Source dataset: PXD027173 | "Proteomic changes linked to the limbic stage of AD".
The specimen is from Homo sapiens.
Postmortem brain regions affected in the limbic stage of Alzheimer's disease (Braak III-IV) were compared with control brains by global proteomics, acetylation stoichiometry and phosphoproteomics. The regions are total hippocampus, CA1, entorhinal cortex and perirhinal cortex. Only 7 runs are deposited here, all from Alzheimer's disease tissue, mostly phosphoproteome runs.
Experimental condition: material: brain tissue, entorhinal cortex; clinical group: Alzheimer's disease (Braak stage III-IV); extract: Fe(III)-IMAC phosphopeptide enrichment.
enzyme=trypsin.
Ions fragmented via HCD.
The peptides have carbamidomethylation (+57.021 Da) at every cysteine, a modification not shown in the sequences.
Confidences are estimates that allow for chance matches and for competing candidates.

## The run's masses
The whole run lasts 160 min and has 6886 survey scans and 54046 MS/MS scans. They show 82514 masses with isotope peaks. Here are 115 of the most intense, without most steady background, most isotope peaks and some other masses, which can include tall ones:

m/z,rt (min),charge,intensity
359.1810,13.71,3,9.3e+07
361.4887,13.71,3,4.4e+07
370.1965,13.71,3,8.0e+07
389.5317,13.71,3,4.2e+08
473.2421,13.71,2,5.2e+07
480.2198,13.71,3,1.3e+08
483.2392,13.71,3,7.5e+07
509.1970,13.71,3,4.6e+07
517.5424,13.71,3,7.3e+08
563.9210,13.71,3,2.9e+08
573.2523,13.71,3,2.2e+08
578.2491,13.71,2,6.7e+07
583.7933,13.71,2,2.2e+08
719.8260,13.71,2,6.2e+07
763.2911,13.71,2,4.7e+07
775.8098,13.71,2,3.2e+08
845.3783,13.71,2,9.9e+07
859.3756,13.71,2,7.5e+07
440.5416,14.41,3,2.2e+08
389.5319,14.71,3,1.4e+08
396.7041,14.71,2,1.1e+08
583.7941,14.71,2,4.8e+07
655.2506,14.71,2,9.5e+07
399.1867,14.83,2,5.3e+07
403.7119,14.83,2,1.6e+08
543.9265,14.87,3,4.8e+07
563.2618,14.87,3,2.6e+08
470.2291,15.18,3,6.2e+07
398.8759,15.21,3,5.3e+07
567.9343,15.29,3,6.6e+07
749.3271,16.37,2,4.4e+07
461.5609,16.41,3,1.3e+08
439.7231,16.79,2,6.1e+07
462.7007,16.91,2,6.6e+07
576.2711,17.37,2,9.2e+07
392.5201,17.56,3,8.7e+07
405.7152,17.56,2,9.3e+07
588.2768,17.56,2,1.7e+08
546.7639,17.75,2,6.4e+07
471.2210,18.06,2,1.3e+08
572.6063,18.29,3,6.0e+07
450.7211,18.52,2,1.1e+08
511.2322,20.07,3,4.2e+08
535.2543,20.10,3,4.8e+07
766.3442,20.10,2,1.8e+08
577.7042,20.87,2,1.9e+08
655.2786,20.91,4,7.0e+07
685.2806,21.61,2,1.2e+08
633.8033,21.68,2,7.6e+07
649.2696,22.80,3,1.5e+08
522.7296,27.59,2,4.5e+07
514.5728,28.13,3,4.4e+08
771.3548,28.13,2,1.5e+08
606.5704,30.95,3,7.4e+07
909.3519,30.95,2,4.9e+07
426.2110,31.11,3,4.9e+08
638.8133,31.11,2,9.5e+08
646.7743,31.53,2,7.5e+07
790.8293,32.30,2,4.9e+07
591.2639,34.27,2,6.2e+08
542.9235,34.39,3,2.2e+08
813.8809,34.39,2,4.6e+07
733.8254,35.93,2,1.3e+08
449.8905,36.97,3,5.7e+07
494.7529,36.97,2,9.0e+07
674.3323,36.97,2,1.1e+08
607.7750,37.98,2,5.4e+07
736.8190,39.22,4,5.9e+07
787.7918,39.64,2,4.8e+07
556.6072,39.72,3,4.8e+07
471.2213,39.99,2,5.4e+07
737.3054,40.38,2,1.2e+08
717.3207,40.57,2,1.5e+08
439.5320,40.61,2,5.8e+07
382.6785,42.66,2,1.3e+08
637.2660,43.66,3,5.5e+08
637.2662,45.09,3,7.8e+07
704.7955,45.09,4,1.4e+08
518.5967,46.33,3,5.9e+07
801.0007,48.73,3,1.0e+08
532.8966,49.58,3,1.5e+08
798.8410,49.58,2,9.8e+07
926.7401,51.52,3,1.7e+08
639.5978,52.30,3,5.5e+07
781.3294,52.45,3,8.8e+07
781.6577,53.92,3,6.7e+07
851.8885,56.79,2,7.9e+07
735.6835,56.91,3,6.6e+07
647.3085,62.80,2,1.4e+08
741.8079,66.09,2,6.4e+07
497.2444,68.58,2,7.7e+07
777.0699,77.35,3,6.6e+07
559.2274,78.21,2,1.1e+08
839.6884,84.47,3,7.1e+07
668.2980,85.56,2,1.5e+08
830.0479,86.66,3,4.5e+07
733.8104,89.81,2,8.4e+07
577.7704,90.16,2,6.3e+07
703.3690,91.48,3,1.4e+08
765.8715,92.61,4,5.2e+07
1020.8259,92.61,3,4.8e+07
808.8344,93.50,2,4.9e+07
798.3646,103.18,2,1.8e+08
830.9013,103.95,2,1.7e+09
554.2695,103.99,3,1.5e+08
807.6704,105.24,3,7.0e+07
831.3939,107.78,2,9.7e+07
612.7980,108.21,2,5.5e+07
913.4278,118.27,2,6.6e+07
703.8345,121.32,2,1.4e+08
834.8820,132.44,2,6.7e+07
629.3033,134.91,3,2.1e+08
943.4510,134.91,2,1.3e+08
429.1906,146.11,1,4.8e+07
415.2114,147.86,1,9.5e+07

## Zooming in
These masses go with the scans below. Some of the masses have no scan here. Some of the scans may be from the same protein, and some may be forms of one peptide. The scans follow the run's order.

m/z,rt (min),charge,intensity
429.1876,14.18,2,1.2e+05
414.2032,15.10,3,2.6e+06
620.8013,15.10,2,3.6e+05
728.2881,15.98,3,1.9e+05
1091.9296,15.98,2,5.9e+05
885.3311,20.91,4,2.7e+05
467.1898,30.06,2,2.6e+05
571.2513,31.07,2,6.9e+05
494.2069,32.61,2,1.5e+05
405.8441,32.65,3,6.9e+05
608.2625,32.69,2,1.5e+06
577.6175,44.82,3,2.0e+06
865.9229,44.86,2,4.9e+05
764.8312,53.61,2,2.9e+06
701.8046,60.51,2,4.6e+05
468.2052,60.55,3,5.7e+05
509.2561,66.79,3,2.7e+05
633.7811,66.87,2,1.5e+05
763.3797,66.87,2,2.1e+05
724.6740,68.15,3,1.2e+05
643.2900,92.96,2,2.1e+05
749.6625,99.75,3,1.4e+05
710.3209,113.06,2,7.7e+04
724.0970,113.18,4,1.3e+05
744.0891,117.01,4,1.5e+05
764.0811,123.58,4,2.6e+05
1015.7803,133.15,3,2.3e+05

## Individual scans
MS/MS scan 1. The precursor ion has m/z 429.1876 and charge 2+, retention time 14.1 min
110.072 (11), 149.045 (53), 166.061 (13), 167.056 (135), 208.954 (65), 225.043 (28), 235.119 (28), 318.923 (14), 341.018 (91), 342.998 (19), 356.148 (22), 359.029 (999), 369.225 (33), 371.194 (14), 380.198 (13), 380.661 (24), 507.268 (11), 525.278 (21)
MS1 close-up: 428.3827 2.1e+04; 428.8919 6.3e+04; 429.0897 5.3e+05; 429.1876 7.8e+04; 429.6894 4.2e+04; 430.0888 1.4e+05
Peak annotations: 369.225 (y3 +PPR); 380.661 (y6^2+ +HS(+79.97)S); 235.119 (b2 +PH); 525.278 (y5-H3PO4); 380.198 (prec-H3PO4^2+); 110.072 (immonium H)
Peptide: PHS(+79.97)SPPR [0.35]; PHSS(+79.97)PPR [0.35]
The site of the modification is ambiguous.
Source protein: T-complex protein 11-like protein 1 (TCP11L1, Q9NUJ3), if the peptide is right

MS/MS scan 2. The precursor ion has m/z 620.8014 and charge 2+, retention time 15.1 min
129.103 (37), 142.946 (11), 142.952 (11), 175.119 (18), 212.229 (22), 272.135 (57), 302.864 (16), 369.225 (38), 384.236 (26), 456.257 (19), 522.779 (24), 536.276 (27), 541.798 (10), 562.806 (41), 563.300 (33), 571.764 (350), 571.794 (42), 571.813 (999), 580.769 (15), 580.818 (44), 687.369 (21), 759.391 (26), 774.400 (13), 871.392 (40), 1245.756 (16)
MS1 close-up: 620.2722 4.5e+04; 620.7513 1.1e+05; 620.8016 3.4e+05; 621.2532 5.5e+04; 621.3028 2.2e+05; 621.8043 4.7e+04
Peak annotations: 175.119 (y1 +R); 369.225 (y3 +PP); 456.257 (y4 +S); 384.236 (b3 +VQR); 759.391 (y7-H3PO4); 687.369 (b6-H3PO4); 774.400 (b7-H3PO4); 571.813 (prec-H3PO4^2+)
Peptide: VQRPHS(+79.97)SPPR [0.85]; VQRPHSS(+79.97)PPR [0.05]
The site of the modification is ambiguous.
Source protein: T-complex protein 11-like protein 1 (TCP11L1, Q9NUJ3)

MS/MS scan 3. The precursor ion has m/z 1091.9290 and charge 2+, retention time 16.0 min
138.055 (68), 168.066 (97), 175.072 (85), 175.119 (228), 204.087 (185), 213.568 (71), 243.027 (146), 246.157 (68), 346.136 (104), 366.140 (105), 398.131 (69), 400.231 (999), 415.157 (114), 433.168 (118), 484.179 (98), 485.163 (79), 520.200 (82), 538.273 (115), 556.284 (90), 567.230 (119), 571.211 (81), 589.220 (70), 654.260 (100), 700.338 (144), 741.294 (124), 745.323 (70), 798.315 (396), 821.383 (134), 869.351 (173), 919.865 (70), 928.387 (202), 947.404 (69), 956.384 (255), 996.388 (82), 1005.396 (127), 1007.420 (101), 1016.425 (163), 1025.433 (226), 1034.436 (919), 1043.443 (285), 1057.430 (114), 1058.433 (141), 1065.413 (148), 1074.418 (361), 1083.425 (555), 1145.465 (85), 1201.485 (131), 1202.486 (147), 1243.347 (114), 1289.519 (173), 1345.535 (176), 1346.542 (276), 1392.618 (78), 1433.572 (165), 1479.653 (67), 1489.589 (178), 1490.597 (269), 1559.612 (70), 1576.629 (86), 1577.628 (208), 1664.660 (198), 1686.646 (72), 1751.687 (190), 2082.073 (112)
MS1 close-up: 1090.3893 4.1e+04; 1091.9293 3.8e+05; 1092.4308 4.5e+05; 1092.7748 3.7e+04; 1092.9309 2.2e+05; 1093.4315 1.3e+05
Peak annotations: 175.119 (y1 +R); 246.157 (y2 +A); 400.231 (y4 +PG); 567.230 (y5 +S(+79.97)); 654.260 (y6 +S); 741.294 (y7 +S); 798.315 (y8 +G); 869.351 (y9 +A); 956.384 (y10 +S); 1057.430 (y11 +T); 1201.485 (y13 +GS); 1345.535 (y15 +GS); 1489.589 (y17 +GS); 1576.629 (y18 +S); 175.072 (b2 +SS); 346.136 (b4 +GN); 433.168 (b5 +S); 520.200 (b6 +S); 556.284 (y6-H3PO4); 700.338 (y8-H3PO4); 996.388 (y23-NH3^2+); 415.157 (b5-H2O); 589.220 (b7-H2O); 1083.425 (prec-NH3^2+); 1058.433 (y11 13C); 1202.486 (y13 13C); 1346.542 (y15 13C); 1490.597 (y17 13C)
Peptide: SSGNSSSSGSGSGSTSAGSSS(+79.97)PGAR [0.98]
Source protein: Aspartyl/asparaginyl beta-hydroxylase (ASPH, Q12797)

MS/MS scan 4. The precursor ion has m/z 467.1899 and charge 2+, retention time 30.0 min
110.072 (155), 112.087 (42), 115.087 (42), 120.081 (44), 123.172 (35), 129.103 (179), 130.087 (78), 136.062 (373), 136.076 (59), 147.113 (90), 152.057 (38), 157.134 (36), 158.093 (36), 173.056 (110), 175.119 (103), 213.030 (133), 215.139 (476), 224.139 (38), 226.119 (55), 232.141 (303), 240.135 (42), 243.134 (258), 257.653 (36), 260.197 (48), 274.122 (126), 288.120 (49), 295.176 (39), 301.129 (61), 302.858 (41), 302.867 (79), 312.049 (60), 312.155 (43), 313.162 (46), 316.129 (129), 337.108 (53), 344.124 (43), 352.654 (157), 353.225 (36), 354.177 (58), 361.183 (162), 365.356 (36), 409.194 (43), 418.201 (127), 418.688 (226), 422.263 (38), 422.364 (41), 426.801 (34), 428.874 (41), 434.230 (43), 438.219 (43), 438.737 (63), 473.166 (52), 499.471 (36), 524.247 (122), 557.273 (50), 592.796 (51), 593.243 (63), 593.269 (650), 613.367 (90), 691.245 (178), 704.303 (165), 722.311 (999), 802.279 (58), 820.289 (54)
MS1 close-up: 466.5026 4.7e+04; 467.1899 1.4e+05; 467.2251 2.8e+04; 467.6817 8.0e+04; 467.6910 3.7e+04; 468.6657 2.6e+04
Peak annotations: 175.119 (y1 +R); 232.141 (y2 +G); 361.183 (y3 +E); 524.247 (y4 +Y); 691.245 (y5 +S(+79.97)); 820.289 (y6 +E); 243.134 (b2 +IE); 158.093 (y1-NH3); 593.269 (y5-H3PO4); 722.311 (y6-H3PO4); 802.279 (y6-H2O); 312.155 (b3-H3PO4); 215.139 (a2); 418.201 (prec-H3PO4^2+); 112.087 (immonium R-NH3); 136.076 (immonium Y)
Peptide: IES(+79.97)YEGR [0.99]
Source protein: STARD3 N-terminal-like protein (STARD3NL, O95772)

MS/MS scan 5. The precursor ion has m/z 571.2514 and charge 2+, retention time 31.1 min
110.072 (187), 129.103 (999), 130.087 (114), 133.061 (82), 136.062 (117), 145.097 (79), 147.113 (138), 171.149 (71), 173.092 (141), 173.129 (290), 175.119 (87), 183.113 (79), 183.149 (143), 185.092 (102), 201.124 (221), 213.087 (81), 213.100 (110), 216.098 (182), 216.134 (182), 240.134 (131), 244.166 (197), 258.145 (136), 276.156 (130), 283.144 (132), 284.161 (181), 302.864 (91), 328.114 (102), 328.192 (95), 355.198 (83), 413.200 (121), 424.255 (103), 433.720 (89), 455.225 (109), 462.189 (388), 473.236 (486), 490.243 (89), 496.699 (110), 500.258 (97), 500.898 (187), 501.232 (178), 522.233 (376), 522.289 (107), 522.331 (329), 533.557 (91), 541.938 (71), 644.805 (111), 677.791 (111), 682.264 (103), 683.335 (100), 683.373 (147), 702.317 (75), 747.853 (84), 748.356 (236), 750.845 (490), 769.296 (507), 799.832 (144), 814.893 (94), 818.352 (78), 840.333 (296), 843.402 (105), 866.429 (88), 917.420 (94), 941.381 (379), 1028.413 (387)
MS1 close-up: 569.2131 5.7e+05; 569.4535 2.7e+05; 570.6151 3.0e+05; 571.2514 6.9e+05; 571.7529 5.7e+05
Peak annotations: 147.113 (y1 +K); 244.166 (y2 +P); 522.233 (y4 +PT(+79.97)); 682.264 (y5 +C); 769.296 (y6 +S); 840.333 (y7 +A); 941.381 (y8 +T); 1028.413 (y9 +S); 201.124 (b2 +LS); 129.103 (y1-H2O); 130.087 (y1-NH3); 424.255 (y4-H3PO4); 843.402 (y8-H3PO4); 462.189 (y8-H2O^2+); 183.113 (b2-H2O); 284.161 (b3-H2O); 355.198 (b4-H2O); 173.129 (a2)
Peptide: LSTASCPT(+79.97)PK [0.99]
Source protein: Gephyrin (GPHN, Q9NQX3)

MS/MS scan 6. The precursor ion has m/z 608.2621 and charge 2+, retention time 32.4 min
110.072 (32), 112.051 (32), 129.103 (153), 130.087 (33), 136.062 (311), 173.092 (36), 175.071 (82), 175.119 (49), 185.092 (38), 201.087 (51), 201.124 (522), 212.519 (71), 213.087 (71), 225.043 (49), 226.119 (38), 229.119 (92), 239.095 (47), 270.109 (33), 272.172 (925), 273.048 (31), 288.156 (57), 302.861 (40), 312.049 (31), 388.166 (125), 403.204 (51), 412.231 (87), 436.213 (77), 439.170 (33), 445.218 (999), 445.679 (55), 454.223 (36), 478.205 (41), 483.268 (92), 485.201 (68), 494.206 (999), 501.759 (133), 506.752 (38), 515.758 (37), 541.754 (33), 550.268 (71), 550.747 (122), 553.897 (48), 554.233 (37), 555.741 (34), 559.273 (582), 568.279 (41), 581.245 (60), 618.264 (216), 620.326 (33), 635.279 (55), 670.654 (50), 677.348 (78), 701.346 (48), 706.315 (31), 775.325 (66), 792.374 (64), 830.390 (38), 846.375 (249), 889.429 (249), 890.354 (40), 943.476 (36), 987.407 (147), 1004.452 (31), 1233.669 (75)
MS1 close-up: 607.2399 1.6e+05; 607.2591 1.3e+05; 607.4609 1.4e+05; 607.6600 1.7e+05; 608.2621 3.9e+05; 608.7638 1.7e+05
Peak annotations: 175.119 (y1 +R); 272.172 (y2 +P); 439.170 (y3 +S(+79.97)); 581.245 (y5 +AA); 775.325 (y7 +GH); 388.166 (y7^2+); 890.354 (y8 +D); 445.679 (y8^2+); 987.407 (y9 +P); 494.206 (y9^2+); 550.747 (y10^2+ +L); 229.119 (b2 +DL); 635.279 (b6); 706.315 (b7 +A); 412.231 (y4-H3PO4); 483.268 (y5-H3PO4); 620.326 (y6-H3PO4); 677.348 (y7-H3PO4); 792.374 (y8-H3PO4); 889.429 (y9-H3PO4); 445.218 (y9-H3PO4^2+); 485.201 (y9-H2O^2+); 501.759 (y10-H3PO4^2+); 846.375 (b9-H3PO4); 201.124 (a2); 559.273 (prec-H3PO4^2+); 185.092 (int(PD-CO)); 213.087 (int(PD)); 270.109 (int(PDG)); 478.205 (int(PDGHA)); 110.072 (immonium H)
Peptide: DLPDGHAAS(+79.97)PR [0.99]
Source protein: Calmodulin-regulated spectrin-associated protein 3 (CAMSAP3, Q9P1Y5)

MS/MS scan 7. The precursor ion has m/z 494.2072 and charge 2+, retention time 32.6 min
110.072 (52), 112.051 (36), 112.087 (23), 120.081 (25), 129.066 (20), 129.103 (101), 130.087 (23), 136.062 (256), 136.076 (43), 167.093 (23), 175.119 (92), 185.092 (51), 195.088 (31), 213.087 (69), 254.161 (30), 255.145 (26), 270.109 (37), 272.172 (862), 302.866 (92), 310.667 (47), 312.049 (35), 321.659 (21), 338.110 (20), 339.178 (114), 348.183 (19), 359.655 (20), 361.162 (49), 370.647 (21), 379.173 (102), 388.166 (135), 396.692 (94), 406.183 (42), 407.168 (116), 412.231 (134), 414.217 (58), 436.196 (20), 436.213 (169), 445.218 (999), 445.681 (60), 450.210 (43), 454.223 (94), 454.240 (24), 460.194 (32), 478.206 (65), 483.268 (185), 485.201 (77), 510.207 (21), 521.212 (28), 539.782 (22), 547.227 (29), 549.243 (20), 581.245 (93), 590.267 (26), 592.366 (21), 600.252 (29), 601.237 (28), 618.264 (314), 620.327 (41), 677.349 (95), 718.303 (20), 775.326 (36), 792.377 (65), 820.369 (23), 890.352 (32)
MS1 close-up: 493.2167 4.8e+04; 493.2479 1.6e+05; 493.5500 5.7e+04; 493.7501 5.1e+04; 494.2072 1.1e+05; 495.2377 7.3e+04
Relative to scan 6, this peptide measures about 228.11 Da lighter. Shared peaks include scan 6's y1, y2, y5, y7, y7^2+, y8 and y8^2+. Moved by the same mass: scan 6's b6 to 407.168 (b4 here), b7 to 478.206 (b5 here).
Peak annotations: 175.119 (y1 +R); 272.172 (y2 +P); 510.207 (y4 +AS(+79.97)); 581.245 (y5 +A); 718.303 (y6 +H); 359.655 (y6^2+); 775.326 (y7 +G); 388.166 (y7^2+); 890.352 (y8 +D); 445.681 (y8^2+); 213.087 (b2 +PD); 270.109 (b3 +G); 407.168 (b4 +H); 478.206 (b5 +A); 549.243 (b6 +A); 254.161 (y2-H2O); 255.145 (y2-NH3); 412.231 (y4-H3PO4); 483.268 (y5-H3PO4); 620.327 (y6-H3PO4); 310.667 (y6-H3PO4^2+); 677.349 (y7-H3PO4); 339.178 (y7-H3PO4^2+); 792.377 (y8-H3PO4); 396.692 (y8-H3PO4^2+); 460.194 (b5-H2O); 618.264 (b7-H3PO4); 185.092 (a2); 379.173 (a4); 450.210 (a5); 445.218 (prec-H3PO4^2+); 485.201 (prec-H2O^2+); 167.093 (int(GH-CO)); 195.088 (int(GH)); 110.072 (immonium H); 112.087 (immonium R-NH3)
Peptide: PDGHAAS(+79.97)PR [0.99]
Source protein: Calmodulin-regulated spectrin-associated protein 3 (CAMSAP3, Q9P1Y5)

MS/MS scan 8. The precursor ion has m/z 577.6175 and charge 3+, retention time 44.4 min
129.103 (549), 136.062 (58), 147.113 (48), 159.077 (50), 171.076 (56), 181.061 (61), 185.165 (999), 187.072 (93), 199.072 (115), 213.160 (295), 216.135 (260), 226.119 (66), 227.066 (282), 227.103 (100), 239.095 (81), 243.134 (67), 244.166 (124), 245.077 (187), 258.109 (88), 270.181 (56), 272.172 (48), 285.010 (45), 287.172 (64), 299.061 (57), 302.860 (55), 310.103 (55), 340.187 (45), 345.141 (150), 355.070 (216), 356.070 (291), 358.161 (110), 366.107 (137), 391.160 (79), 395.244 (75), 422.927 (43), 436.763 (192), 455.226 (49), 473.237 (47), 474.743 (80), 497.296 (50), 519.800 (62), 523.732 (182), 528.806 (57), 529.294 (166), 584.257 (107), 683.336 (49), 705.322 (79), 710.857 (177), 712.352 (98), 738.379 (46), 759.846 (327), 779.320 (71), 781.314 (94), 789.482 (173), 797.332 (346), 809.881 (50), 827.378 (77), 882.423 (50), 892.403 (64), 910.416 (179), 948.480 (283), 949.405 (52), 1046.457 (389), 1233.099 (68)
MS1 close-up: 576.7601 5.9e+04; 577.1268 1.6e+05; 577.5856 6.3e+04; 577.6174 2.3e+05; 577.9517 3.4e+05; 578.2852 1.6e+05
Peak annotations: 147.113 (y1 +K); 244.166 (y2 +P); 781.314 (y7); 391.160 (y7^2+); 949.405 (y9 +PA); 1046.457 (y10 +P); 523.732 (y10^2+); 759.846 (y15^2+); 213.160 (b2 +LV); 270.181 (b3 +G); 129.103 (y1-H2O); 683.336 (y7-H3PO4); 948.480 (y10-H3PO4); 474.743 (y10-H3PO4^2+); 710.857 (y15-H3PO4^2+); 185.165 (a2); 258.109 (int(GEA)); 287.172 (int(ASK)); 345.141 (int(GEAS))
Peptide: LVGEASKPPAPSEGS(+79.97)PK [0.75]; LVGEASKPPAPS(+79.97)EGSPK [0.15]
The site of the modification is ambiguous.
Source protein: Calmodulin-regulated spectrin-associated protein 3 (CAMSAP3, Q9P1Y5)

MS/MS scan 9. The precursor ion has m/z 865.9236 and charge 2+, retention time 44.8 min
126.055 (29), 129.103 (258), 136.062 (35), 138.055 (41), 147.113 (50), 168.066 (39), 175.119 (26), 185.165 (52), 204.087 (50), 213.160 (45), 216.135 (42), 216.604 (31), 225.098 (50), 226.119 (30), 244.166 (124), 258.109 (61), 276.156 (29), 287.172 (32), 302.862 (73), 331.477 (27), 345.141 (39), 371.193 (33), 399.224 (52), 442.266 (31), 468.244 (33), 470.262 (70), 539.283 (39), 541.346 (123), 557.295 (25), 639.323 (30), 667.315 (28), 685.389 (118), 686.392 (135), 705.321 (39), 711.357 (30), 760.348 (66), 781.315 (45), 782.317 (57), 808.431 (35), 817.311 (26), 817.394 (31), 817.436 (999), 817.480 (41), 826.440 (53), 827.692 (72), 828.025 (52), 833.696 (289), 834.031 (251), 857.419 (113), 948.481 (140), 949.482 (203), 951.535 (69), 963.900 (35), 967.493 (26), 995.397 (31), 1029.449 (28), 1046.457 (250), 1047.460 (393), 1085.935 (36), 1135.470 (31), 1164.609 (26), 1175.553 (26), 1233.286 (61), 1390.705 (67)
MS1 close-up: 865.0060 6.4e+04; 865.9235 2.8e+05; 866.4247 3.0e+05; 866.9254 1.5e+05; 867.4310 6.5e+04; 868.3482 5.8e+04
Peak annotations: 147.113 (y1 +K); 244.166 (y2 +P); 781.315 (y7); 1046.457 (y10 +PPA); 213.160 (b2 +LV); 399.224 (b4 +GE); 470.262 (b5 +A); 557.295 (b6 +S); 685.389 (b7 +K); 129.103 (y1-H2O); 948.481 (y10-H3PO4); 539.283 (b6-H2O); 185.165 (a2); 442.266 (a5); 258.109 (int(GEA)); 287.172 (int(ASK)); 345.141 (int(GEAS))
Peptide: LVGEASKPPAPSEGS(+79.97)PK [0.65]; LVGEASKPPAPS(+79.97)EGSPK [0.30]
The site of the modification is ambiguous.
Source protein: Calmodulin-regulated spectrin-associated protein 3 (CAMSAP3, Q9P1Y5)

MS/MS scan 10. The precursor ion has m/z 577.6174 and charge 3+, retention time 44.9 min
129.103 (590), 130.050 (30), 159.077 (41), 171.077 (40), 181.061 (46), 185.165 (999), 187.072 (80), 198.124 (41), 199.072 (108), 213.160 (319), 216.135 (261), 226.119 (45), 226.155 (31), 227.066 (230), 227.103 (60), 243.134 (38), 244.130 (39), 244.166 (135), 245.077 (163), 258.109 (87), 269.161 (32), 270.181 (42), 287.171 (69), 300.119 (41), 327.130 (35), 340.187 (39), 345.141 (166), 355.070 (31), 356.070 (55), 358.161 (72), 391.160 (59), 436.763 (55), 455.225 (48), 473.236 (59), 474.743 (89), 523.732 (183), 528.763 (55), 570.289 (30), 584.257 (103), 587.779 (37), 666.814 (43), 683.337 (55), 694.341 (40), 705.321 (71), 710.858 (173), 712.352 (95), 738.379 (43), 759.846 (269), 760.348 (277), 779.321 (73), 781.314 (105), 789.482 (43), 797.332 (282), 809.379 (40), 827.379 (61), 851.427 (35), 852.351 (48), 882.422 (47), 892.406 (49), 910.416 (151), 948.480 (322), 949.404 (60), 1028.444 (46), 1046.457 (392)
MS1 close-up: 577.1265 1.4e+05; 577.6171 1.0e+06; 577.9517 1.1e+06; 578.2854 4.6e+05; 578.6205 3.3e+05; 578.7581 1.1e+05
Peak annotations: 244.166 (y2 +PK); 781.314 (y7); 391.160 (y7^2+); 852.351 (y8 +A); 949.404 (y9 +P); 1046.457 (y10 +P); 523.732 (y10^2+); 587.779 (y11^2+ +K); 666.814 (y13^2+ +AS); 759.846 (y15^2+ +GE); 809.379 (y16^2+ +V); 213.160 (b2 +LV); 270.181 (b3 +G); 129.103 (y1-H2O); 226.155 (y2-H2O); 683.337 (y7-H3PO4); 851.427 (y9-H3PO4); 948.480 (y10-H3PO4); 1028.444 (y10-H2O); 474.743 (y10-H3PO4^2+); 710.858 (y15-H3PO4^2+); 185.165 (a2); 159.077 (int(AS)); 187.072 (int(GE)); 198.124 (int(SK-H2O)); 216.135 (int(SK)); 258.109 (int(GEA)); 269.161 (int(ASK-H2O)); 287.171 (int(ASK)); 345.141 (int(GEAS)); 760.348 (y15^2+ 13C)
Peptide: LVGEASKPPAPSEGS(+79.97)PK [0.85]; LVGEASKPPAPS(+79.97)EGSPK [0.10]
The site of the modification is ambiguous.
Source protein: Calmodulin-regulated spectrin-associated protein 3 (CAMSAP3, Q9P1Y5)

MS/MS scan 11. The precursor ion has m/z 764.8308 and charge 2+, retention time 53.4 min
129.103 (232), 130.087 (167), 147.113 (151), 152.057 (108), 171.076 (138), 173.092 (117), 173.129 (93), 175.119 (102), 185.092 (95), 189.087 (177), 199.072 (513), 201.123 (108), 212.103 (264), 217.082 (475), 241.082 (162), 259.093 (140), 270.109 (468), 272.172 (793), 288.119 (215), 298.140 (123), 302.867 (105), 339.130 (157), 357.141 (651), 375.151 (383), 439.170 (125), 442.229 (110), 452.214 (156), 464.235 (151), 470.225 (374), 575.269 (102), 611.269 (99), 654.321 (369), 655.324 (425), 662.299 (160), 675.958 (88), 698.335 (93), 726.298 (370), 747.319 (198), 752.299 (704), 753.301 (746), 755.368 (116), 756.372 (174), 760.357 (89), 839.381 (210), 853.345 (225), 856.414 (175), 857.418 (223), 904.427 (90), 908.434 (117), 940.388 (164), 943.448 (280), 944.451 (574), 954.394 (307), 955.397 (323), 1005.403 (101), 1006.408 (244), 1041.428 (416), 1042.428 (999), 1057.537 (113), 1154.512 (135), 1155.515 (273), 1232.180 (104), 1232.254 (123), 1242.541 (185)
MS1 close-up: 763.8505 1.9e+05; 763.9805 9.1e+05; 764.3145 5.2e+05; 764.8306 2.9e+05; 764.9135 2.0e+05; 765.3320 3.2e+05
Peak annotations: 175.119 (y1 +R); 272.172 (y2 +P); 439.170 (y3 +S(+79.97)); 752.299 (y6 +PSE); 853.345 (y7 +T); 954.394 (y8 +T); 1041.428 (y9 +S); 1154.512 (y10 +L); 217.082 (b2 +DT); 288.119 (b3 +A); 375.151 (b4 +S); 575.269 (b6 +LS); 654.321 (y6-H3PO4); 755.368 (y7-H3PO4); 199.072 (b2-H2O); 270.109 (b3-H2O); 357.141 (b4-H2O); 470.225 (b5-H2O); 189.087 (a2); 173.092 (int(TA)); 173.129 (int(SL-CO)); 185.092 (int(PS)); 201.123 (int(SL)); 955.397 (y8 13C)
Peptide: DTASLSTTPSES(+79.97)PR [0.98]
Source protein: Gephyrin (GPHN, Q9NQX3)

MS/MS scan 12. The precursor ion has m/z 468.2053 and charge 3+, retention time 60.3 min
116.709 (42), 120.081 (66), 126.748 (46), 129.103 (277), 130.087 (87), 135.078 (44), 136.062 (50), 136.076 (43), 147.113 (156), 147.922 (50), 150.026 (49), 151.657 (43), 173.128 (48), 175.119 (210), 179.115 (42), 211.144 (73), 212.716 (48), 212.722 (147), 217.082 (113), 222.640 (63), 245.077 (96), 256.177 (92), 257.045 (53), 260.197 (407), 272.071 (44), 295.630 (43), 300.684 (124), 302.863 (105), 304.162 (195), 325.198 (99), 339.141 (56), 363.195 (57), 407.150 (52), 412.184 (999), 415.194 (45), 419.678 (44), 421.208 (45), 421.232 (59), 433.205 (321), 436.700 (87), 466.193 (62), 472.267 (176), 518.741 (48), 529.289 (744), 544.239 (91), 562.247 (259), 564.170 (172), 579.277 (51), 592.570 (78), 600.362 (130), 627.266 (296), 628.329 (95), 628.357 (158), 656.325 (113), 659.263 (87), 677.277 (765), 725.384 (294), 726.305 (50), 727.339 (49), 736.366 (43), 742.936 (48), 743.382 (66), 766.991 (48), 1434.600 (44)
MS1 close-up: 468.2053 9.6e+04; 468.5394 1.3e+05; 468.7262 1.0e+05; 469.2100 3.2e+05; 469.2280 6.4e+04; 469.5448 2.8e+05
Peak annotations: 175.119 (y1 +R); 304.162 (y2 +E); 433.205 (y3 +E); 562.247 (y4 +E); 677.277 (y5 +D); 339.141 (y5^2+); 256.177 (b2 +RV); 627.266 (b5 +S(+79.97)FG); 415.194 (y3-H2O); 544.239 (y4-H2O); 659.263 (y5-H2O); 325.198 (b3-H3PO4); 472.267 (b4-H3PO4); 529.289 (b5-H3PO4); 628.357 (b6-H3PO4); 743.382 (b7-H3PO4); 217.082 (int(DE-CO)); 245.077 (int(DE)); 120.081 (immonium F)
Peptide: RVS(+79.97)FGVDEEER [0.99]
Source protein: MICOS complex subunit MIC25 (CHCHD6, Q9BRQ6)

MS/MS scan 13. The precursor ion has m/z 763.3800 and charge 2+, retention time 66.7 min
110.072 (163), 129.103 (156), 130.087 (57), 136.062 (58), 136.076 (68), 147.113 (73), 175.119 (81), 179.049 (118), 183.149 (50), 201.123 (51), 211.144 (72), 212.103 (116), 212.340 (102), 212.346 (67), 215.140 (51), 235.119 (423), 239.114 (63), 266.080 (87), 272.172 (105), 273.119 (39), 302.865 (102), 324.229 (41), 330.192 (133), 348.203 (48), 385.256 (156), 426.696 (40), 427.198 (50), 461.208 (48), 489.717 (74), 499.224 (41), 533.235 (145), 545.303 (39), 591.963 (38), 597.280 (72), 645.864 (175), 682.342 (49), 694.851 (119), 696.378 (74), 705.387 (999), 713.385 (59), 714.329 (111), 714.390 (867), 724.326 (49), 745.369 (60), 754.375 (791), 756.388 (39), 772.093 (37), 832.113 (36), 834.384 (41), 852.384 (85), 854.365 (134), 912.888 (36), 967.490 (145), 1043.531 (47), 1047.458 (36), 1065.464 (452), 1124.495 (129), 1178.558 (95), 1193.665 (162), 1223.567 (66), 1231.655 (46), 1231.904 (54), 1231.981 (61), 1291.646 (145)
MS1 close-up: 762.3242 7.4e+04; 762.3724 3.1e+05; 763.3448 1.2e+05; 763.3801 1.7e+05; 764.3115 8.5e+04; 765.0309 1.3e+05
Peak annotations: 175.119 (y1 +R); 385.256 (y3 +PL); 834.384 (y7); 1065.464 (y10 +SSG); 1178.558 (y11 +L); 1291.646 (y12 +L); 694.851 (y13^2+ +P); 235.119 (b2 +HP); 348.203 (b3 +L); 967.490 (y10-H3PO4); 1047.458 (y10-H2O); 1193.665 (y12-H3PO4); 645.864 (y13-H3PO4^2+); 330.192 (b3-H2O); 1043.531 (b11-H3PO4); 714.390 (prec-H3PO4^2+); 754.375 (prec-H2O^2+); 183.149 (int(PL-CO)); 201.123 (int(LS)); 211.144 (int(PL)); 212.103 (int(GGP)); 324.229 (int(PLL)); 110.072 (immonium H)
Peptide: HPLLSSGGPQS(+79.97)PLR [0.90]
Source protein: Calmodulin-regulated spectrin-associated protein 3 (CAMSAP3, Q9P1Y5)

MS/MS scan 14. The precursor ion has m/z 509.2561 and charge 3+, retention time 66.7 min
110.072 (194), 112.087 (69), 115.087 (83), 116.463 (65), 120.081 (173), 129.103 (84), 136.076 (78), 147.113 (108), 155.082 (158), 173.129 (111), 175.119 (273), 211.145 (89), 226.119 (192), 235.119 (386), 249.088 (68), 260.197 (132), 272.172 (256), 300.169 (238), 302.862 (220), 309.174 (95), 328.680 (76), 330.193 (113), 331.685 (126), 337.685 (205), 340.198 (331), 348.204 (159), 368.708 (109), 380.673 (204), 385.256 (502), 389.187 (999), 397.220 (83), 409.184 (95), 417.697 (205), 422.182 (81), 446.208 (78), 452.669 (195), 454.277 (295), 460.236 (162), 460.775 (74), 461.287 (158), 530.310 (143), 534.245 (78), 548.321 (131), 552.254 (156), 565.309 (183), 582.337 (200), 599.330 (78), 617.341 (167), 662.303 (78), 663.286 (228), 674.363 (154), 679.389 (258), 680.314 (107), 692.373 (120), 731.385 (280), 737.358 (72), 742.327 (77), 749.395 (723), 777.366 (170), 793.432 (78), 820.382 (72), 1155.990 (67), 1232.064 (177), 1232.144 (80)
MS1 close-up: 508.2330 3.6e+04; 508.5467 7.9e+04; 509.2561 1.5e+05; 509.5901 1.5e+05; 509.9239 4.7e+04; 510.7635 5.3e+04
The same neutral mass as scan 13, in a different charge state and at about the same time. Shared peaks include that scan's b2, b3, y1 and y3.
Peak annotations: 175.119 (y1 +R); 385.256 (y3 +PL); 552.254 (y4 +S(+79.97)); 680.314 (y5 +Q); 777.366 (y6 +P); 389.187 (y6^2+); 417.697 (y7^2+ +G); 446.208 (y8^2+ +G); 235.119 (b2 +HP); 348.204 (b3 +L); 461.287 (b4 +L); 548.321 (b5 +S); 692.373 (b7 +SG); 749.395 (b8 +G); 454.277 (y4-H3PO4); 534.245 (y4-H2O); 582.337 (y5-H3PO4); 662.303 (y5-H2O); 663.286 (y5-NH3); 679.389 (y6-H3PO4); 340.198 (y6-H3PO4^2+); 380.673 (y6-NH3^2+); 368.708 (y7-H3PO4^2+); 409.184 (y7-NH3^2+); 793.432 (y8-H3PO4); 397.220 (y8-H3PO4^2+); 330.193 (b3-H2O); 530.310 (b5-H2O); 617.341 (b6-H2O); 309.174 (b6-H2O^2+); 674.363 (b7-H2O); 337.685 (b7-H2O^2+); 731.385 (b8-H2O); 155.082 (int(GP)); 211.145 (int(PL)); 226.119 (int(PQ)); 110.072 (immonium H); 112.087 (immonium R-NH3)
Peptide: HPLLSSGGPQS(+79.97)PLR [0.99]
Source protein: Calmodulin-regulated spectrin-associated protein 3 (CAMSAP3, Q9P1Y5)

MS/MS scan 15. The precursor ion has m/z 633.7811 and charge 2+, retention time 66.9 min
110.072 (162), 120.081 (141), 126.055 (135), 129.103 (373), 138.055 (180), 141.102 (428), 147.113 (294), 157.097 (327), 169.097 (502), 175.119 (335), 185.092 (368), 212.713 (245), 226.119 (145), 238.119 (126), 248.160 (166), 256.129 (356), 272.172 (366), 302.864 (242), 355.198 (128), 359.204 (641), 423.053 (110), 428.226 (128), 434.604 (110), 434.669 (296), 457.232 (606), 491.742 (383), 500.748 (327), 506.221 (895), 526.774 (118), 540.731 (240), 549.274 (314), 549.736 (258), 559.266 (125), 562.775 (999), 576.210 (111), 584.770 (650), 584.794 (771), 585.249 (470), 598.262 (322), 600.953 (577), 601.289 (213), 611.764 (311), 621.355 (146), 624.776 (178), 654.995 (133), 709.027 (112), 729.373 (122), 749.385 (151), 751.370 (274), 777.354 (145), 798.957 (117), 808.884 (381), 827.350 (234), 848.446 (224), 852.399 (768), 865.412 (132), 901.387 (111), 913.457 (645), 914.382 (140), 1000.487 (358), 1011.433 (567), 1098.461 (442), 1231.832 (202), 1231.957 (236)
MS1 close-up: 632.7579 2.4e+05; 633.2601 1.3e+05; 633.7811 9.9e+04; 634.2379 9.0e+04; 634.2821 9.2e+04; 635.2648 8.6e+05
Peak annotations: 175.119 (y1 +R); 359.204 (y3 +PS); 827.350 (y7); 914.382 (y8 +S); 1011.433 (y9 +P); 506.221 (y9^2+); 1098.461 (y10 +S); 549.736 (y10^2+); 598.262 (y11^2+ +P); 169.097 (b2 +AP); 256.129 (b3 +S); 428.226 (y4-H3PO4); 559.266 (y5-H3PO4); 729.373 (y7-H3PO4); 913.457 (y9-H3PO4); 457.232 (y9-H3PO4^2+); 1000.487 (y10-H3PO4); 500.748 (y10-H3PO4^2+); 540.731 (y10-H2O^2+); 549.274 (y11-H3PO4^2+); 238.119 (b3-H2O); 141.102 (a2); 584.794 (prec-H3PO4^2+); 624.776 (prec-H2O^2+); 157.097 (int(PS-CO)); 185.092 (int(PS)); 355.198 (int(PSGL))
Peptide: APSPSGLMS(+79.97)PSR [0.99]
Source protein: Calmodulin-regulated spectrin-associated protein 3 (CAMSAP3, Q9P1Y5)

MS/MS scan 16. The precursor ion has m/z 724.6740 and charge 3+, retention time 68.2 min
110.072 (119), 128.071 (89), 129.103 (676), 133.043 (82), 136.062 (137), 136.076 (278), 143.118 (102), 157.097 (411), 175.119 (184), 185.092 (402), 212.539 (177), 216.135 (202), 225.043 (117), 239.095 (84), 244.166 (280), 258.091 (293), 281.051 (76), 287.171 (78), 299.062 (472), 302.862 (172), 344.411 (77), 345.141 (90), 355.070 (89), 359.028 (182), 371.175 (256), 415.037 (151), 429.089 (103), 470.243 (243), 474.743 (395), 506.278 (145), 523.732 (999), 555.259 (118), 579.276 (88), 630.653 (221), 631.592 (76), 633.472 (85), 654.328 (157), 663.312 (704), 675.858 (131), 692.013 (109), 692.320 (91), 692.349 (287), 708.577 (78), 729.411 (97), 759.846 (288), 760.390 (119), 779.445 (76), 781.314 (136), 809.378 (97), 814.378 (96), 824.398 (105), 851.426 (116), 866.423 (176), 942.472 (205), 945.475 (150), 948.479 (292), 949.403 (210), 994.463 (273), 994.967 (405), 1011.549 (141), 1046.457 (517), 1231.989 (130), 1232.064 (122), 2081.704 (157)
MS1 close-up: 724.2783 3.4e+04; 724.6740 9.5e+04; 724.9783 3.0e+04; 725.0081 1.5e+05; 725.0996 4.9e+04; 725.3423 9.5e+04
Relative to scan 10, the neutral mass is about 441.17 Da heavier. Shared peaks include that scan's y2, y7, y9, y10, y10^2+, y15^2+ and y16^2+. Moved by the same mass: scan 10's b2 to 654.328 (b6 here).
Peak annotations: 244.166 (y2 +PK); 781.314 (y7); 949.403 (y9 +PA); 1046.457 (y10 +P); 523.732 (y10^2+); 759.846 (y15^2+); 809.378 (y16^2+ +V); 994.463 (y19^2+ +PCL); 663.312 (y19^3+); 692.320 (y20^3+ +S); 185.092 (b2 +PS); 555.259 (b5 +PCL); 654.328 (b6 +V); 129.103 (y1-H2O); 851.426 (y9-H3PO4); 948.479 (y10-H3PO4); 474.743 (y10-H3PO4^2+); 760.390 (y16-H3PO4^2+); 945.475 (y19-H3PO4^2+); 157.097 (a2); 692.013 (prec-H3PO4^3+); 287.171 (int(ASK)); 345.141 (int(GEAS)); 371.175 (int(PCL)); 470.243 (int(PCLV)); 579.276 (int(PPAPSE)); 133.043 (immonium C(cam)); 994.967 (y19^2+ 13C)
Peptide: PSPCLVGEASKPPAPSEGS(+79.97)PK [0.65]; PSPCLVGEASKPPAPS(+79.97)EGSPK [0.25]
The site of the modification is ambiguous.
Source protein: Calmodulin-regulated spectrin-associated protein 3 (CAMSAP3, Q9P1Y5)

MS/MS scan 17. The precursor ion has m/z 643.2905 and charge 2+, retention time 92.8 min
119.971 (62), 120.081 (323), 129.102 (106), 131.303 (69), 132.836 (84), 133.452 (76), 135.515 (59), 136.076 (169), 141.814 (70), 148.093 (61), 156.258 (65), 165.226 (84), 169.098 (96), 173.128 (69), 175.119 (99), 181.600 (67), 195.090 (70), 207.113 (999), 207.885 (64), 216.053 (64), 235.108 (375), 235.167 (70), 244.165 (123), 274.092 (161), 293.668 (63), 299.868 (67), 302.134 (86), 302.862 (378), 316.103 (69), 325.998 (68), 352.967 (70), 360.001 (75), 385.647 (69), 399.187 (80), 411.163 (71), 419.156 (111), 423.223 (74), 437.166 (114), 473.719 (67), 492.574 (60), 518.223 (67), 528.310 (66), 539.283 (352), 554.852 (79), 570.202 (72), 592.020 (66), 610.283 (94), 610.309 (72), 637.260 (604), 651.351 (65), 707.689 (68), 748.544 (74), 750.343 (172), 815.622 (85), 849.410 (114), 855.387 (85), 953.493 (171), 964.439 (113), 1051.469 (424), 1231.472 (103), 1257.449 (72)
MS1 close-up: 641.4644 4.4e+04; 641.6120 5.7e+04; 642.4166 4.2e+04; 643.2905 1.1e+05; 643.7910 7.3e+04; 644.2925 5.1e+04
Peak annotations: 244.165 (y2 +PK); 411.163 (y3 +S(+79.97)); 637.260 (y5 +PE); 750.343 (y6 +L); 849.410 (y7 +V); 964.439 (y8 +D); 1051.469 (y9 +S); 235.108 (b2 +SF); 437.166 (b4 +SD); 129.102 (y1-H2O); 539.283 (y5-H3PO4); 473.719 (y8-H2O^2+); 953.493 (y9-H3PO4); 419.156 (b4-H2O); 518.223 (b5-H2O); 207.113 (a2); 302.134 (int(SDV)); 120.081 (immonium F)
Peptide: SFSDVLPES(+79.97)PK [0.99]
Source protein: GTPase-activating Rap/Ran-GAP domain-like protein 3 (GARNL3, Q5VVW2)

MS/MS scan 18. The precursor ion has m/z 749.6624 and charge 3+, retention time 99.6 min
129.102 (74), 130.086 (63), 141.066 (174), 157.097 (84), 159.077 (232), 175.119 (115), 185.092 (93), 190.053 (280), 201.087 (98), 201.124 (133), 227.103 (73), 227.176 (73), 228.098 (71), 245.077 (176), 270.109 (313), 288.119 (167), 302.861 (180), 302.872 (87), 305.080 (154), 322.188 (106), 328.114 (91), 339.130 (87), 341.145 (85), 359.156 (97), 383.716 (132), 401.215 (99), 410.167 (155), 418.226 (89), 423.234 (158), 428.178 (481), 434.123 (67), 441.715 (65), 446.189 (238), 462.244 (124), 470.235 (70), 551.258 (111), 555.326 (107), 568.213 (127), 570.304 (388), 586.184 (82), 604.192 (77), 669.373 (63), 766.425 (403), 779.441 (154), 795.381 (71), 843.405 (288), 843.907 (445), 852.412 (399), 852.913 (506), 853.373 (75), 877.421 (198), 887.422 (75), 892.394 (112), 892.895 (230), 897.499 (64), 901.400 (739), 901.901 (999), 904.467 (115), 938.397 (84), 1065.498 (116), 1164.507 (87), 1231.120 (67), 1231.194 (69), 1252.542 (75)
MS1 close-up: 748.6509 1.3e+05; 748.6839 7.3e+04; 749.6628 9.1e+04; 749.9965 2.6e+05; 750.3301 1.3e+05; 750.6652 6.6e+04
Peak annotations: 175.119 (y1 +R); 322.188 (y2 +F); 423.234 (y3 +T); 570.304 (y4 +F); 669.373 (y5 +V); 766.425 (y6 +P); 383.716 (y6^2+); 1164.507 (y10); 901.400 (y16^2+); 159.077 (b2 +GT); 288.119 (b3 +E); 359.156 (b4 +A); 446.189 (b5 +S); 418.226 (y7-H3PO4^2+); 852.412 (y16-H3PO4^2+); 892.394 (y16-H2O^2+); 892.895 (y16-NH3^2+); 141.066 (b2-H2O); 270.109 (b3-H2O); 341.145 (b4-H2O); 428.178 (b5-H2O); 157.097 (int(SP-CO)); 185.092 (int(SP)); 201.087 (int(EA)); 551.258 (int(PPQNN)); 852.913 (y16-H3PO4^2+ 13C); 901.901 (y16^2+ 13C)
Peptide: GTEASPPQNNSGSSS(+79.97)PVFTFR [0.85]; GTEASPPQNNSGSS(+79.97)SPVFTFR [0.05]; GTEASPPQNNSGS(+79.97)SSPVFTFR [0.05]
The site of the modification is ambiguous.
Source protein: Calmodulin-regulated spectrin-associated protein 3 (CAMSAP3, Q9P1Y5)

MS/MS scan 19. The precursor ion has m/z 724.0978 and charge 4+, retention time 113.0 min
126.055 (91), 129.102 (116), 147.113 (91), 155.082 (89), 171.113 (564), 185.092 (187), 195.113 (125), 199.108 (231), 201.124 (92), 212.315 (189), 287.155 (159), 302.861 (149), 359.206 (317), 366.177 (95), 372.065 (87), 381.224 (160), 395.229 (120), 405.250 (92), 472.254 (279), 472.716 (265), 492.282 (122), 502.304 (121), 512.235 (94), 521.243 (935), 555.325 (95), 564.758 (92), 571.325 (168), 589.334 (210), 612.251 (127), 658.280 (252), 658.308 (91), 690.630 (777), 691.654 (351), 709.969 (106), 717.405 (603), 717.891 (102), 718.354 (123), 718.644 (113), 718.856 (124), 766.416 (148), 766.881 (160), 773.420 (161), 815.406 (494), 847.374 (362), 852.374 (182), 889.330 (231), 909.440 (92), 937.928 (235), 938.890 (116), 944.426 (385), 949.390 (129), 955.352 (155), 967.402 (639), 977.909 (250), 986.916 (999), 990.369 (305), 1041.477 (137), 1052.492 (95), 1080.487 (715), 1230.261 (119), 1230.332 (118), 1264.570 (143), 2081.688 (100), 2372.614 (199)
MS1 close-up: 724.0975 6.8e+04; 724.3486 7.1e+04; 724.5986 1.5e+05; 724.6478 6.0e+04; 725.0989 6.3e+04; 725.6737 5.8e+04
Peak annotations: 147.113 (y1 +K); 381.224 (y3 +PH); 847.374 (y7); 944.426 (y8 +P); 472.716 (y8^2+); 1041.477 (y9 +P); 521.243 (y9^2+); 564.758 (y10^2+ +S); 718.354 (y13^2+ +PPL); 766.881 (y14^2+ +P); 815.406 (y15^2+ +P); 366.177 (b3 +EVH); 852.374 (b7); 967.402 (b8 +D); 1080.487 (b9 +L); 1264.570 (b11 +PS); 129.102 (y1-H2O); 472.254 (y9-H3PO4^2+); 512.235 (y9-H2O^2+); 717.891 (y14-H3PO4^2+); 766.416 (y15-H3PO4^2+); 949.390 (b8-H2O); 201.124 (a2); 1052.492 (a9); 395.229 (int(LPSP)); 405.250 (int(PPPL)); 492.282 (int(PPPLS)); 502.304 (int(PPPPL)); 589.334 (int(PPPPLS)); 718.856 (y13^2+ 13C)
Peptide: EVHDELEDLPSPPPPLSPPPTTS(+79.97)PHK [0.75]; EVHDELEDLPSPPPPLSPPPTT(+79.97)SPHK [0.15]; EVHDELEDLPSPPPPLSPPPT(+79.97)TSPHK [0.10]
The site of the modification is ambiguous.
Source protein: Gephyrin (GPHN, Q9NQX3)

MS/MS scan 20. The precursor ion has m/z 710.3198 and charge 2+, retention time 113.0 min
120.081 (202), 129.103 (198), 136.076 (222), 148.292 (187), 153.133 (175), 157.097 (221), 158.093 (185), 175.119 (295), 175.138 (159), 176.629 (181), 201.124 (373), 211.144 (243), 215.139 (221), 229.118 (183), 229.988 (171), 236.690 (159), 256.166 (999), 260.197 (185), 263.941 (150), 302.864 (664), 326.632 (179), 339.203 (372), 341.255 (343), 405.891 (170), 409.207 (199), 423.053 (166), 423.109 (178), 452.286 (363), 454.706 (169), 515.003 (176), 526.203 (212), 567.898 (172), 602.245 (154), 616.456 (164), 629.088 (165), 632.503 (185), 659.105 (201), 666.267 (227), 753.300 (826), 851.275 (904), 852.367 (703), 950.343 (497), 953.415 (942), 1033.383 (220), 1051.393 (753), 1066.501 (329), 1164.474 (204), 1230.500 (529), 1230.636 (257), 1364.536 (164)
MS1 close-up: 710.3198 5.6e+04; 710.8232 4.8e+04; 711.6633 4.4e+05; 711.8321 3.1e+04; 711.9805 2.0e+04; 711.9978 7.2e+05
Peak annotations: 175.119 (y1 +R); 851.275 (y6); 950.343 (y7 +V); 1051.393 (y8 +T); 526.203 (y8^2+); 1164.474 (y9 +L); 157.097 (b2 +VG); 256.166 (b3 +V); 158.093 (y1-NH3); 666.267 (y5-H3PO4); 753.300 (y6-H3PO4); 852.367 (y7-H3PO4); 953.415 (y8-H3PO4); 1033.383 (y8-H2O); 1066.501 (y9-H3PO4); 452.286 (b5-H2O); 129.103 (a2); 201.124 (int(TV)); 215.139 (int(LT)); 120.081 (immonium F)
Peptide: VGVLTVSDS(+79.97)CFR [0.98]
Source protein: Gephyrin (GPHN, Q9NQX3)

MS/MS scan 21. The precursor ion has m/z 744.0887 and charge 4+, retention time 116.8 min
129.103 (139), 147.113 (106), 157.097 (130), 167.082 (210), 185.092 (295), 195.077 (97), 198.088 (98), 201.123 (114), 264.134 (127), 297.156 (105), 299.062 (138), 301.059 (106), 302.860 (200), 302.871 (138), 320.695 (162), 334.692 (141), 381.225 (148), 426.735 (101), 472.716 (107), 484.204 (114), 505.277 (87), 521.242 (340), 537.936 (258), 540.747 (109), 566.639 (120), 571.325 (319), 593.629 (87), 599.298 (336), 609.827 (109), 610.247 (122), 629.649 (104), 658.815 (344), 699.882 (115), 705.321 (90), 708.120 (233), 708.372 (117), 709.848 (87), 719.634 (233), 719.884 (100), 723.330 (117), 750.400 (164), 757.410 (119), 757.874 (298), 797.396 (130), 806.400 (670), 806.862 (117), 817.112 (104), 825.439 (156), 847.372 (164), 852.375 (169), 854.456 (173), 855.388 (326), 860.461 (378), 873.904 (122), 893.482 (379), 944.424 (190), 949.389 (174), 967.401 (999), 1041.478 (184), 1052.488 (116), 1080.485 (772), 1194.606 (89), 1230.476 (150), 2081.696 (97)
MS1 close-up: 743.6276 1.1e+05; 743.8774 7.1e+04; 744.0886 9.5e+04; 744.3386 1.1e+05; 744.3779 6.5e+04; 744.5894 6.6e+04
Peak annotations: 147.113 (y1 +K); 381.225 (y3 +PH); 847.372 (y7); 944.424 (y8 +P); 472.716 (y8^2+); 1041.478 (y9 +P); 521.242 (y9^2+); 806.862 (y14^2+); 855.388 (y15^2+ +P); 610.247 (b5); 723.330 (b6 +L); 852.375 (b7 +E); 967.401 (b8 +D); 484.204 (b8^2+); 1080.485 (b9 +L); 540.747 (b9^2+); 129.103 (y1-H2O); 757.874 (y14-H3PO4^2+); 806.400 (y15-H3PO4^2+); 1052.488 (y19-H2O^2+); 705.321 (b6-H2O); 949.389 (b8-H2O); 201.123 (a2); 157.097 (int(PS-CO)); 167.082 (int(PS-H2O)); 185.092 (int(PS))
Peptide: EVHDELEDLPSPPPPLS(+79.97)PPPTTS(+79.97)PHK [0.70]; EVHDELEDLPSPPPPLS(+79.97)PPPTT(+79.97)SPHK [0.10]; EVHDELEDLPSPPPPLS(+79.97)PPPT(+79.97)TSPHK [0.05]
The site of the modification is ambiguous.
Source protein: Gephyrin (GPHN, Q9NQX3)

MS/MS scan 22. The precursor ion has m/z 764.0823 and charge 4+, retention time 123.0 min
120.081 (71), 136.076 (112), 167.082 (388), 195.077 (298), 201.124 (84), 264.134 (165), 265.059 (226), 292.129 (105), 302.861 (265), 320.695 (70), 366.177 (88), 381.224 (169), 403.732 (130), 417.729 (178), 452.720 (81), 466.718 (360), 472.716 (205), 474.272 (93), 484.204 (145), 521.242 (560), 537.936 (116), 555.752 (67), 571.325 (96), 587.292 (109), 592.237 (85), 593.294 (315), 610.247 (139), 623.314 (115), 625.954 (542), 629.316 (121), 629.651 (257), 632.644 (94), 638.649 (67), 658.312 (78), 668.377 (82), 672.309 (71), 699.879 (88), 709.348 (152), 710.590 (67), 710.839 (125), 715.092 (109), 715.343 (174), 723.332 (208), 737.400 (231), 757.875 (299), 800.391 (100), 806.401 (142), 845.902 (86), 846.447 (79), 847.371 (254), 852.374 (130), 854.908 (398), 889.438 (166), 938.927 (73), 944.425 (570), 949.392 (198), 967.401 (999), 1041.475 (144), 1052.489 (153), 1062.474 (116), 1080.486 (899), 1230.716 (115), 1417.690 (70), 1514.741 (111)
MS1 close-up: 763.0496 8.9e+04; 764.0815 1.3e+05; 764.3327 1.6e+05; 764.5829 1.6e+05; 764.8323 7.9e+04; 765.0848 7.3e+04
Peak annotations: 381.224 (y3 +PHK); 847.371 (y7); 944.425 (y8 +P); 472.716 (y8^2+); 1041.475 (y9 +P); 521.242 (y9^2+); 366.177 (b3 +EVH); 610.247 (b5 +DE); 723.332 (b6 +L); 852.374 (b7 +E); 967.401 (b8 +D); 484.204 (b8^2+); 1080.486 (b9 +L); 846.447 (y8-H3PO4); 555.752 (y10-H3PO4^2+); 1417.690 (y13-H3PO4); 709.348 (y13-H3PO4^2+); 1514.741 (y14-H3PO4); 757.875 (y14-H3PO4^2+); 806.401 (y15-H3PO4^2+); 1052.489 (y19-H3PO4^2+); 592.237 (b5-H2O); 949.392 (b8-H2O); 1062.474 (b9-H2O); 672.309 (b12-H3PO4^2+); 201.124 (a2); 265.059 (int(PS(+79.97)))
Peptide: EVHDELEDLPS(+79.97)PPPPLS(+79.97)PPPTTS(+79.97)PHK [0.80]; EVHDELEDLPS(+79.97)PPPPLS(+79.97)PPPTT(+79.97)SPHK [0.10]; EVHDELEDLPS(+79.97)PPPPLS(+79.97)PPPT(+79.97)TSPHK [0.05]
The site of the modification is ambiguous.
Source protein: Gephyrin (GPHN, Q9NQX3)

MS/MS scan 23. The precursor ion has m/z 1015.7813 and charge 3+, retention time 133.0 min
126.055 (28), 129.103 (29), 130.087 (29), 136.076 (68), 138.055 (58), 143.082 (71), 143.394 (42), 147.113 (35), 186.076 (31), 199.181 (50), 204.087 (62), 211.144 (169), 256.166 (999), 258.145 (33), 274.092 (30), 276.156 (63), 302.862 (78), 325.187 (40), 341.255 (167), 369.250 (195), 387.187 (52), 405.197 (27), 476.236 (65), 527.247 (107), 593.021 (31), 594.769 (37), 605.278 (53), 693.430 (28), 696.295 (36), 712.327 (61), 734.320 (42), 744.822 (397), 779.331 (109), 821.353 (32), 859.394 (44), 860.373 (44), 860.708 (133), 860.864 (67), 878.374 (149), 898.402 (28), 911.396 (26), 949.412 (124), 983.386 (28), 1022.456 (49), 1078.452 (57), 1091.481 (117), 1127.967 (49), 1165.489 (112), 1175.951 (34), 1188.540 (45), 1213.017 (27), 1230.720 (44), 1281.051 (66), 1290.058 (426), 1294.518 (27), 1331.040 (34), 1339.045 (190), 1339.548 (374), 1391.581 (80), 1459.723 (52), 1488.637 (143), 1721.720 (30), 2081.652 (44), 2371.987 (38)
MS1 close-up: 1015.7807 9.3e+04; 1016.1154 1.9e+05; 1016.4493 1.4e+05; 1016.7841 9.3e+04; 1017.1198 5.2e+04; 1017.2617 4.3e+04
Peak annotations: 147.113 (y1 +K); 276.156 (y2 +E); 405.197 (y3 +E); 476.236 (y4 +A); 605.278 (y5 +E); 734.320 (y6 +E); 821.353 (y7 +S); 878.374 (y8 +G); 949.412 (y9 +A); 1078.452 (y10 +E); 1165.489 (y11 +S); 1294.518 (y12 +E); 1391.581 (y13 +P); 696.295 (y13^2+); 1488.637 (y14 +P); 744.822 (y14^2+); 983.386 (y17^2+ +FYS(+79.97)); 1339.045 (y25^2+); 143.082 (b2 +AA); 256.166 (b3 +L); 369.250 (b4 +I); 693.430 (b8); 129.103 (y1-H2O); 130.087 (y1-NH3); 258.145 (y2-H2O); 387.187 (y3-H2O); 779.331 (y15-H3PO4^2+); 860.864 (y16-H3PO4^2+); 1127.967 (y21-H3PO4^2+); 1213.017 (y23-H3PO4^2+); 1290.058 (y25-H3PO4^2+); 1459.723 (b15-H3PO4); 341.255 (a4); 211.144 (int(IP)); 325.187 (int(IPGG)); 527.247 (int(PGGLSD)); 136.076 (immonium Y); 1339.548 (y25^2+ 13C)
Peptide: AALIPGGLSDGQFYS(+79.97)PPESEAGSEEAEEK [0.99]
Source protein: STARD3 N-terminal-like protein (STARD3NL, O95772)

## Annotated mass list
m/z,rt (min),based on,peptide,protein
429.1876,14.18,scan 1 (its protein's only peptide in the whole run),PHS(+79.97)SPPR (only a guess),"TCP11L1, if the peptide is right (rests on one peptide)"
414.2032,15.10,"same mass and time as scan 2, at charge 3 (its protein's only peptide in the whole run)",VQRPHS(+79.97)SPPR (site uncertain),TCP11L1 (rests on one peptide)
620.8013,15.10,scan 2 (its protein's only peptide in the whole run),VQRPHS(+79.97)SPPR (site uncertain),TCP11L1 (rests on one peptide)
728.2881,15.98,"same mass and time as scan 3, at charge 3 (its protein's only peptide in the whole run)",SSGNSSSSGSGSGSTSAGSSS(+79.97)PGAR,ASPH (rests on one peptide)
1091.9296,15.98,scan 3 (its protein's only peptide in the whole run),SSGNSSSSGSGSGSTSAGSSS(+79.97)PGAR,ASPH (rests on one peptide)
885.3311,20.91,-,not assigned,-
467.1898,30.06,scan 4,IES(+79.97)YEGR,STARD3NL
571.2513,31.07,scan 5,LSTASCPT(+79.97)PK,GPHN
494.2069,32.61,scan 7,PDGHAAS(+79.97)PR,CAMSAP3
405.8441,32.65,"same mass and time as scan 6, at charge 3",DLPDGHAAS(+79.97)PR,CAMSAP3
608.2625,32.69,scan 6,DLPDGHAAS(+79.97)PR,CAMSAP3
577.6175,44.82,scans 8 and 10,LVGEASKPPAPSEGS(+79.97)PK (site uncertain),CAMSAP3
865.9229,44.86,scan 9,LVGEASKPPAPSEGS(+79.97)PK (site uncertain),CAMSAP3
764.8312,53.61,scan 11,DTASLSTTPSES(+79.97)PR,GPHN
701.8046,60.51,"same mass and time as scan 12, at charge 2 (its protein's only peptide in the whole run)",RVS(+79.97)FGVDEEER,CHCHD6 (rests on one peptide)
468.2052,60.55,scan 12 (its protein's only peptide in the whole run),RVS(+79.97)FGVDEEER,CHCHD6 (rests on one peptide)
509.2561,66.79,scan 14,HPLLSSGGPQS(+79.97)PLR,CAMSAP3
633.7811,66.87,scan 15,APSPSGLMS(+79.97)PSR,CAMSAP3
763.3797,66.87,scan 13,HPLLSSGGPQS(+79.97)PLR,CAMSAP3
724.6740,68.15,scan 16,PSPCLVGEASKPPAPSEGS(+79.97)PK (site uncertain),CAMSAP3
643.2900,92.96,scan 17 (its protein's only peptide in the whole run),SFSDVLPES(+79.97)PK,GARNL3 (rests on one peptide)
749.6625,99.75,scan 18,GTEASPPQNNSGSSS(+79.97)PVFTFR (site uncertain),CAMSAP3
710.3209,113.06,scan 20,VGVLTVSDS(+79.97)CFR,GPHN
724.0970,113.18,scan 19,EVHDELEDLPSPPPPLSPPPTTS(+79.97)PHK (site uncertain),GPHN
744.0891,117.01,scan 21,EVHDELEDLPSPPPPLS(+79.97)PPPTTS(+79.97)PHK (site uncertain),GPHN
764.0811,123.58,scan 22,EVHDELEDLPS(+79.97)PPPPLS(+79.97)PPPTTS(+79.97)PHK (site uncertain),GPHN
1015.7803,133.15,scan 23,AALIPGGLSDGQFYS(+79.97)PPESEAGSEEAEEK,STARD3NL

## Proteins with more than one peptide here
- Scans 4 and 23: 2 peptides of STARD3 N-terminal-like protein (STARD3NL, O95772). These scans cover residues 37-43 and 196-224 of its 234 residues.
- Scans 5, 11, 19, 20, 21 and 22: 4 peptides of Gephyrin (GPHN, Q9NQX3). These scans cover residues 17-28, 178-203, 259-272 and 279-288 of its 736 residues.
- Scans 6, 7, 8, 9, 10, 13, 14, 15, 16 and 18: 7 peptides of Calmodulin-regulated spectrin-associated protein 3 (CAMSAP3, Q9P1Y5). These scans cover residues 326-371, 529-549 and 1072-1083 of its 1249 residues.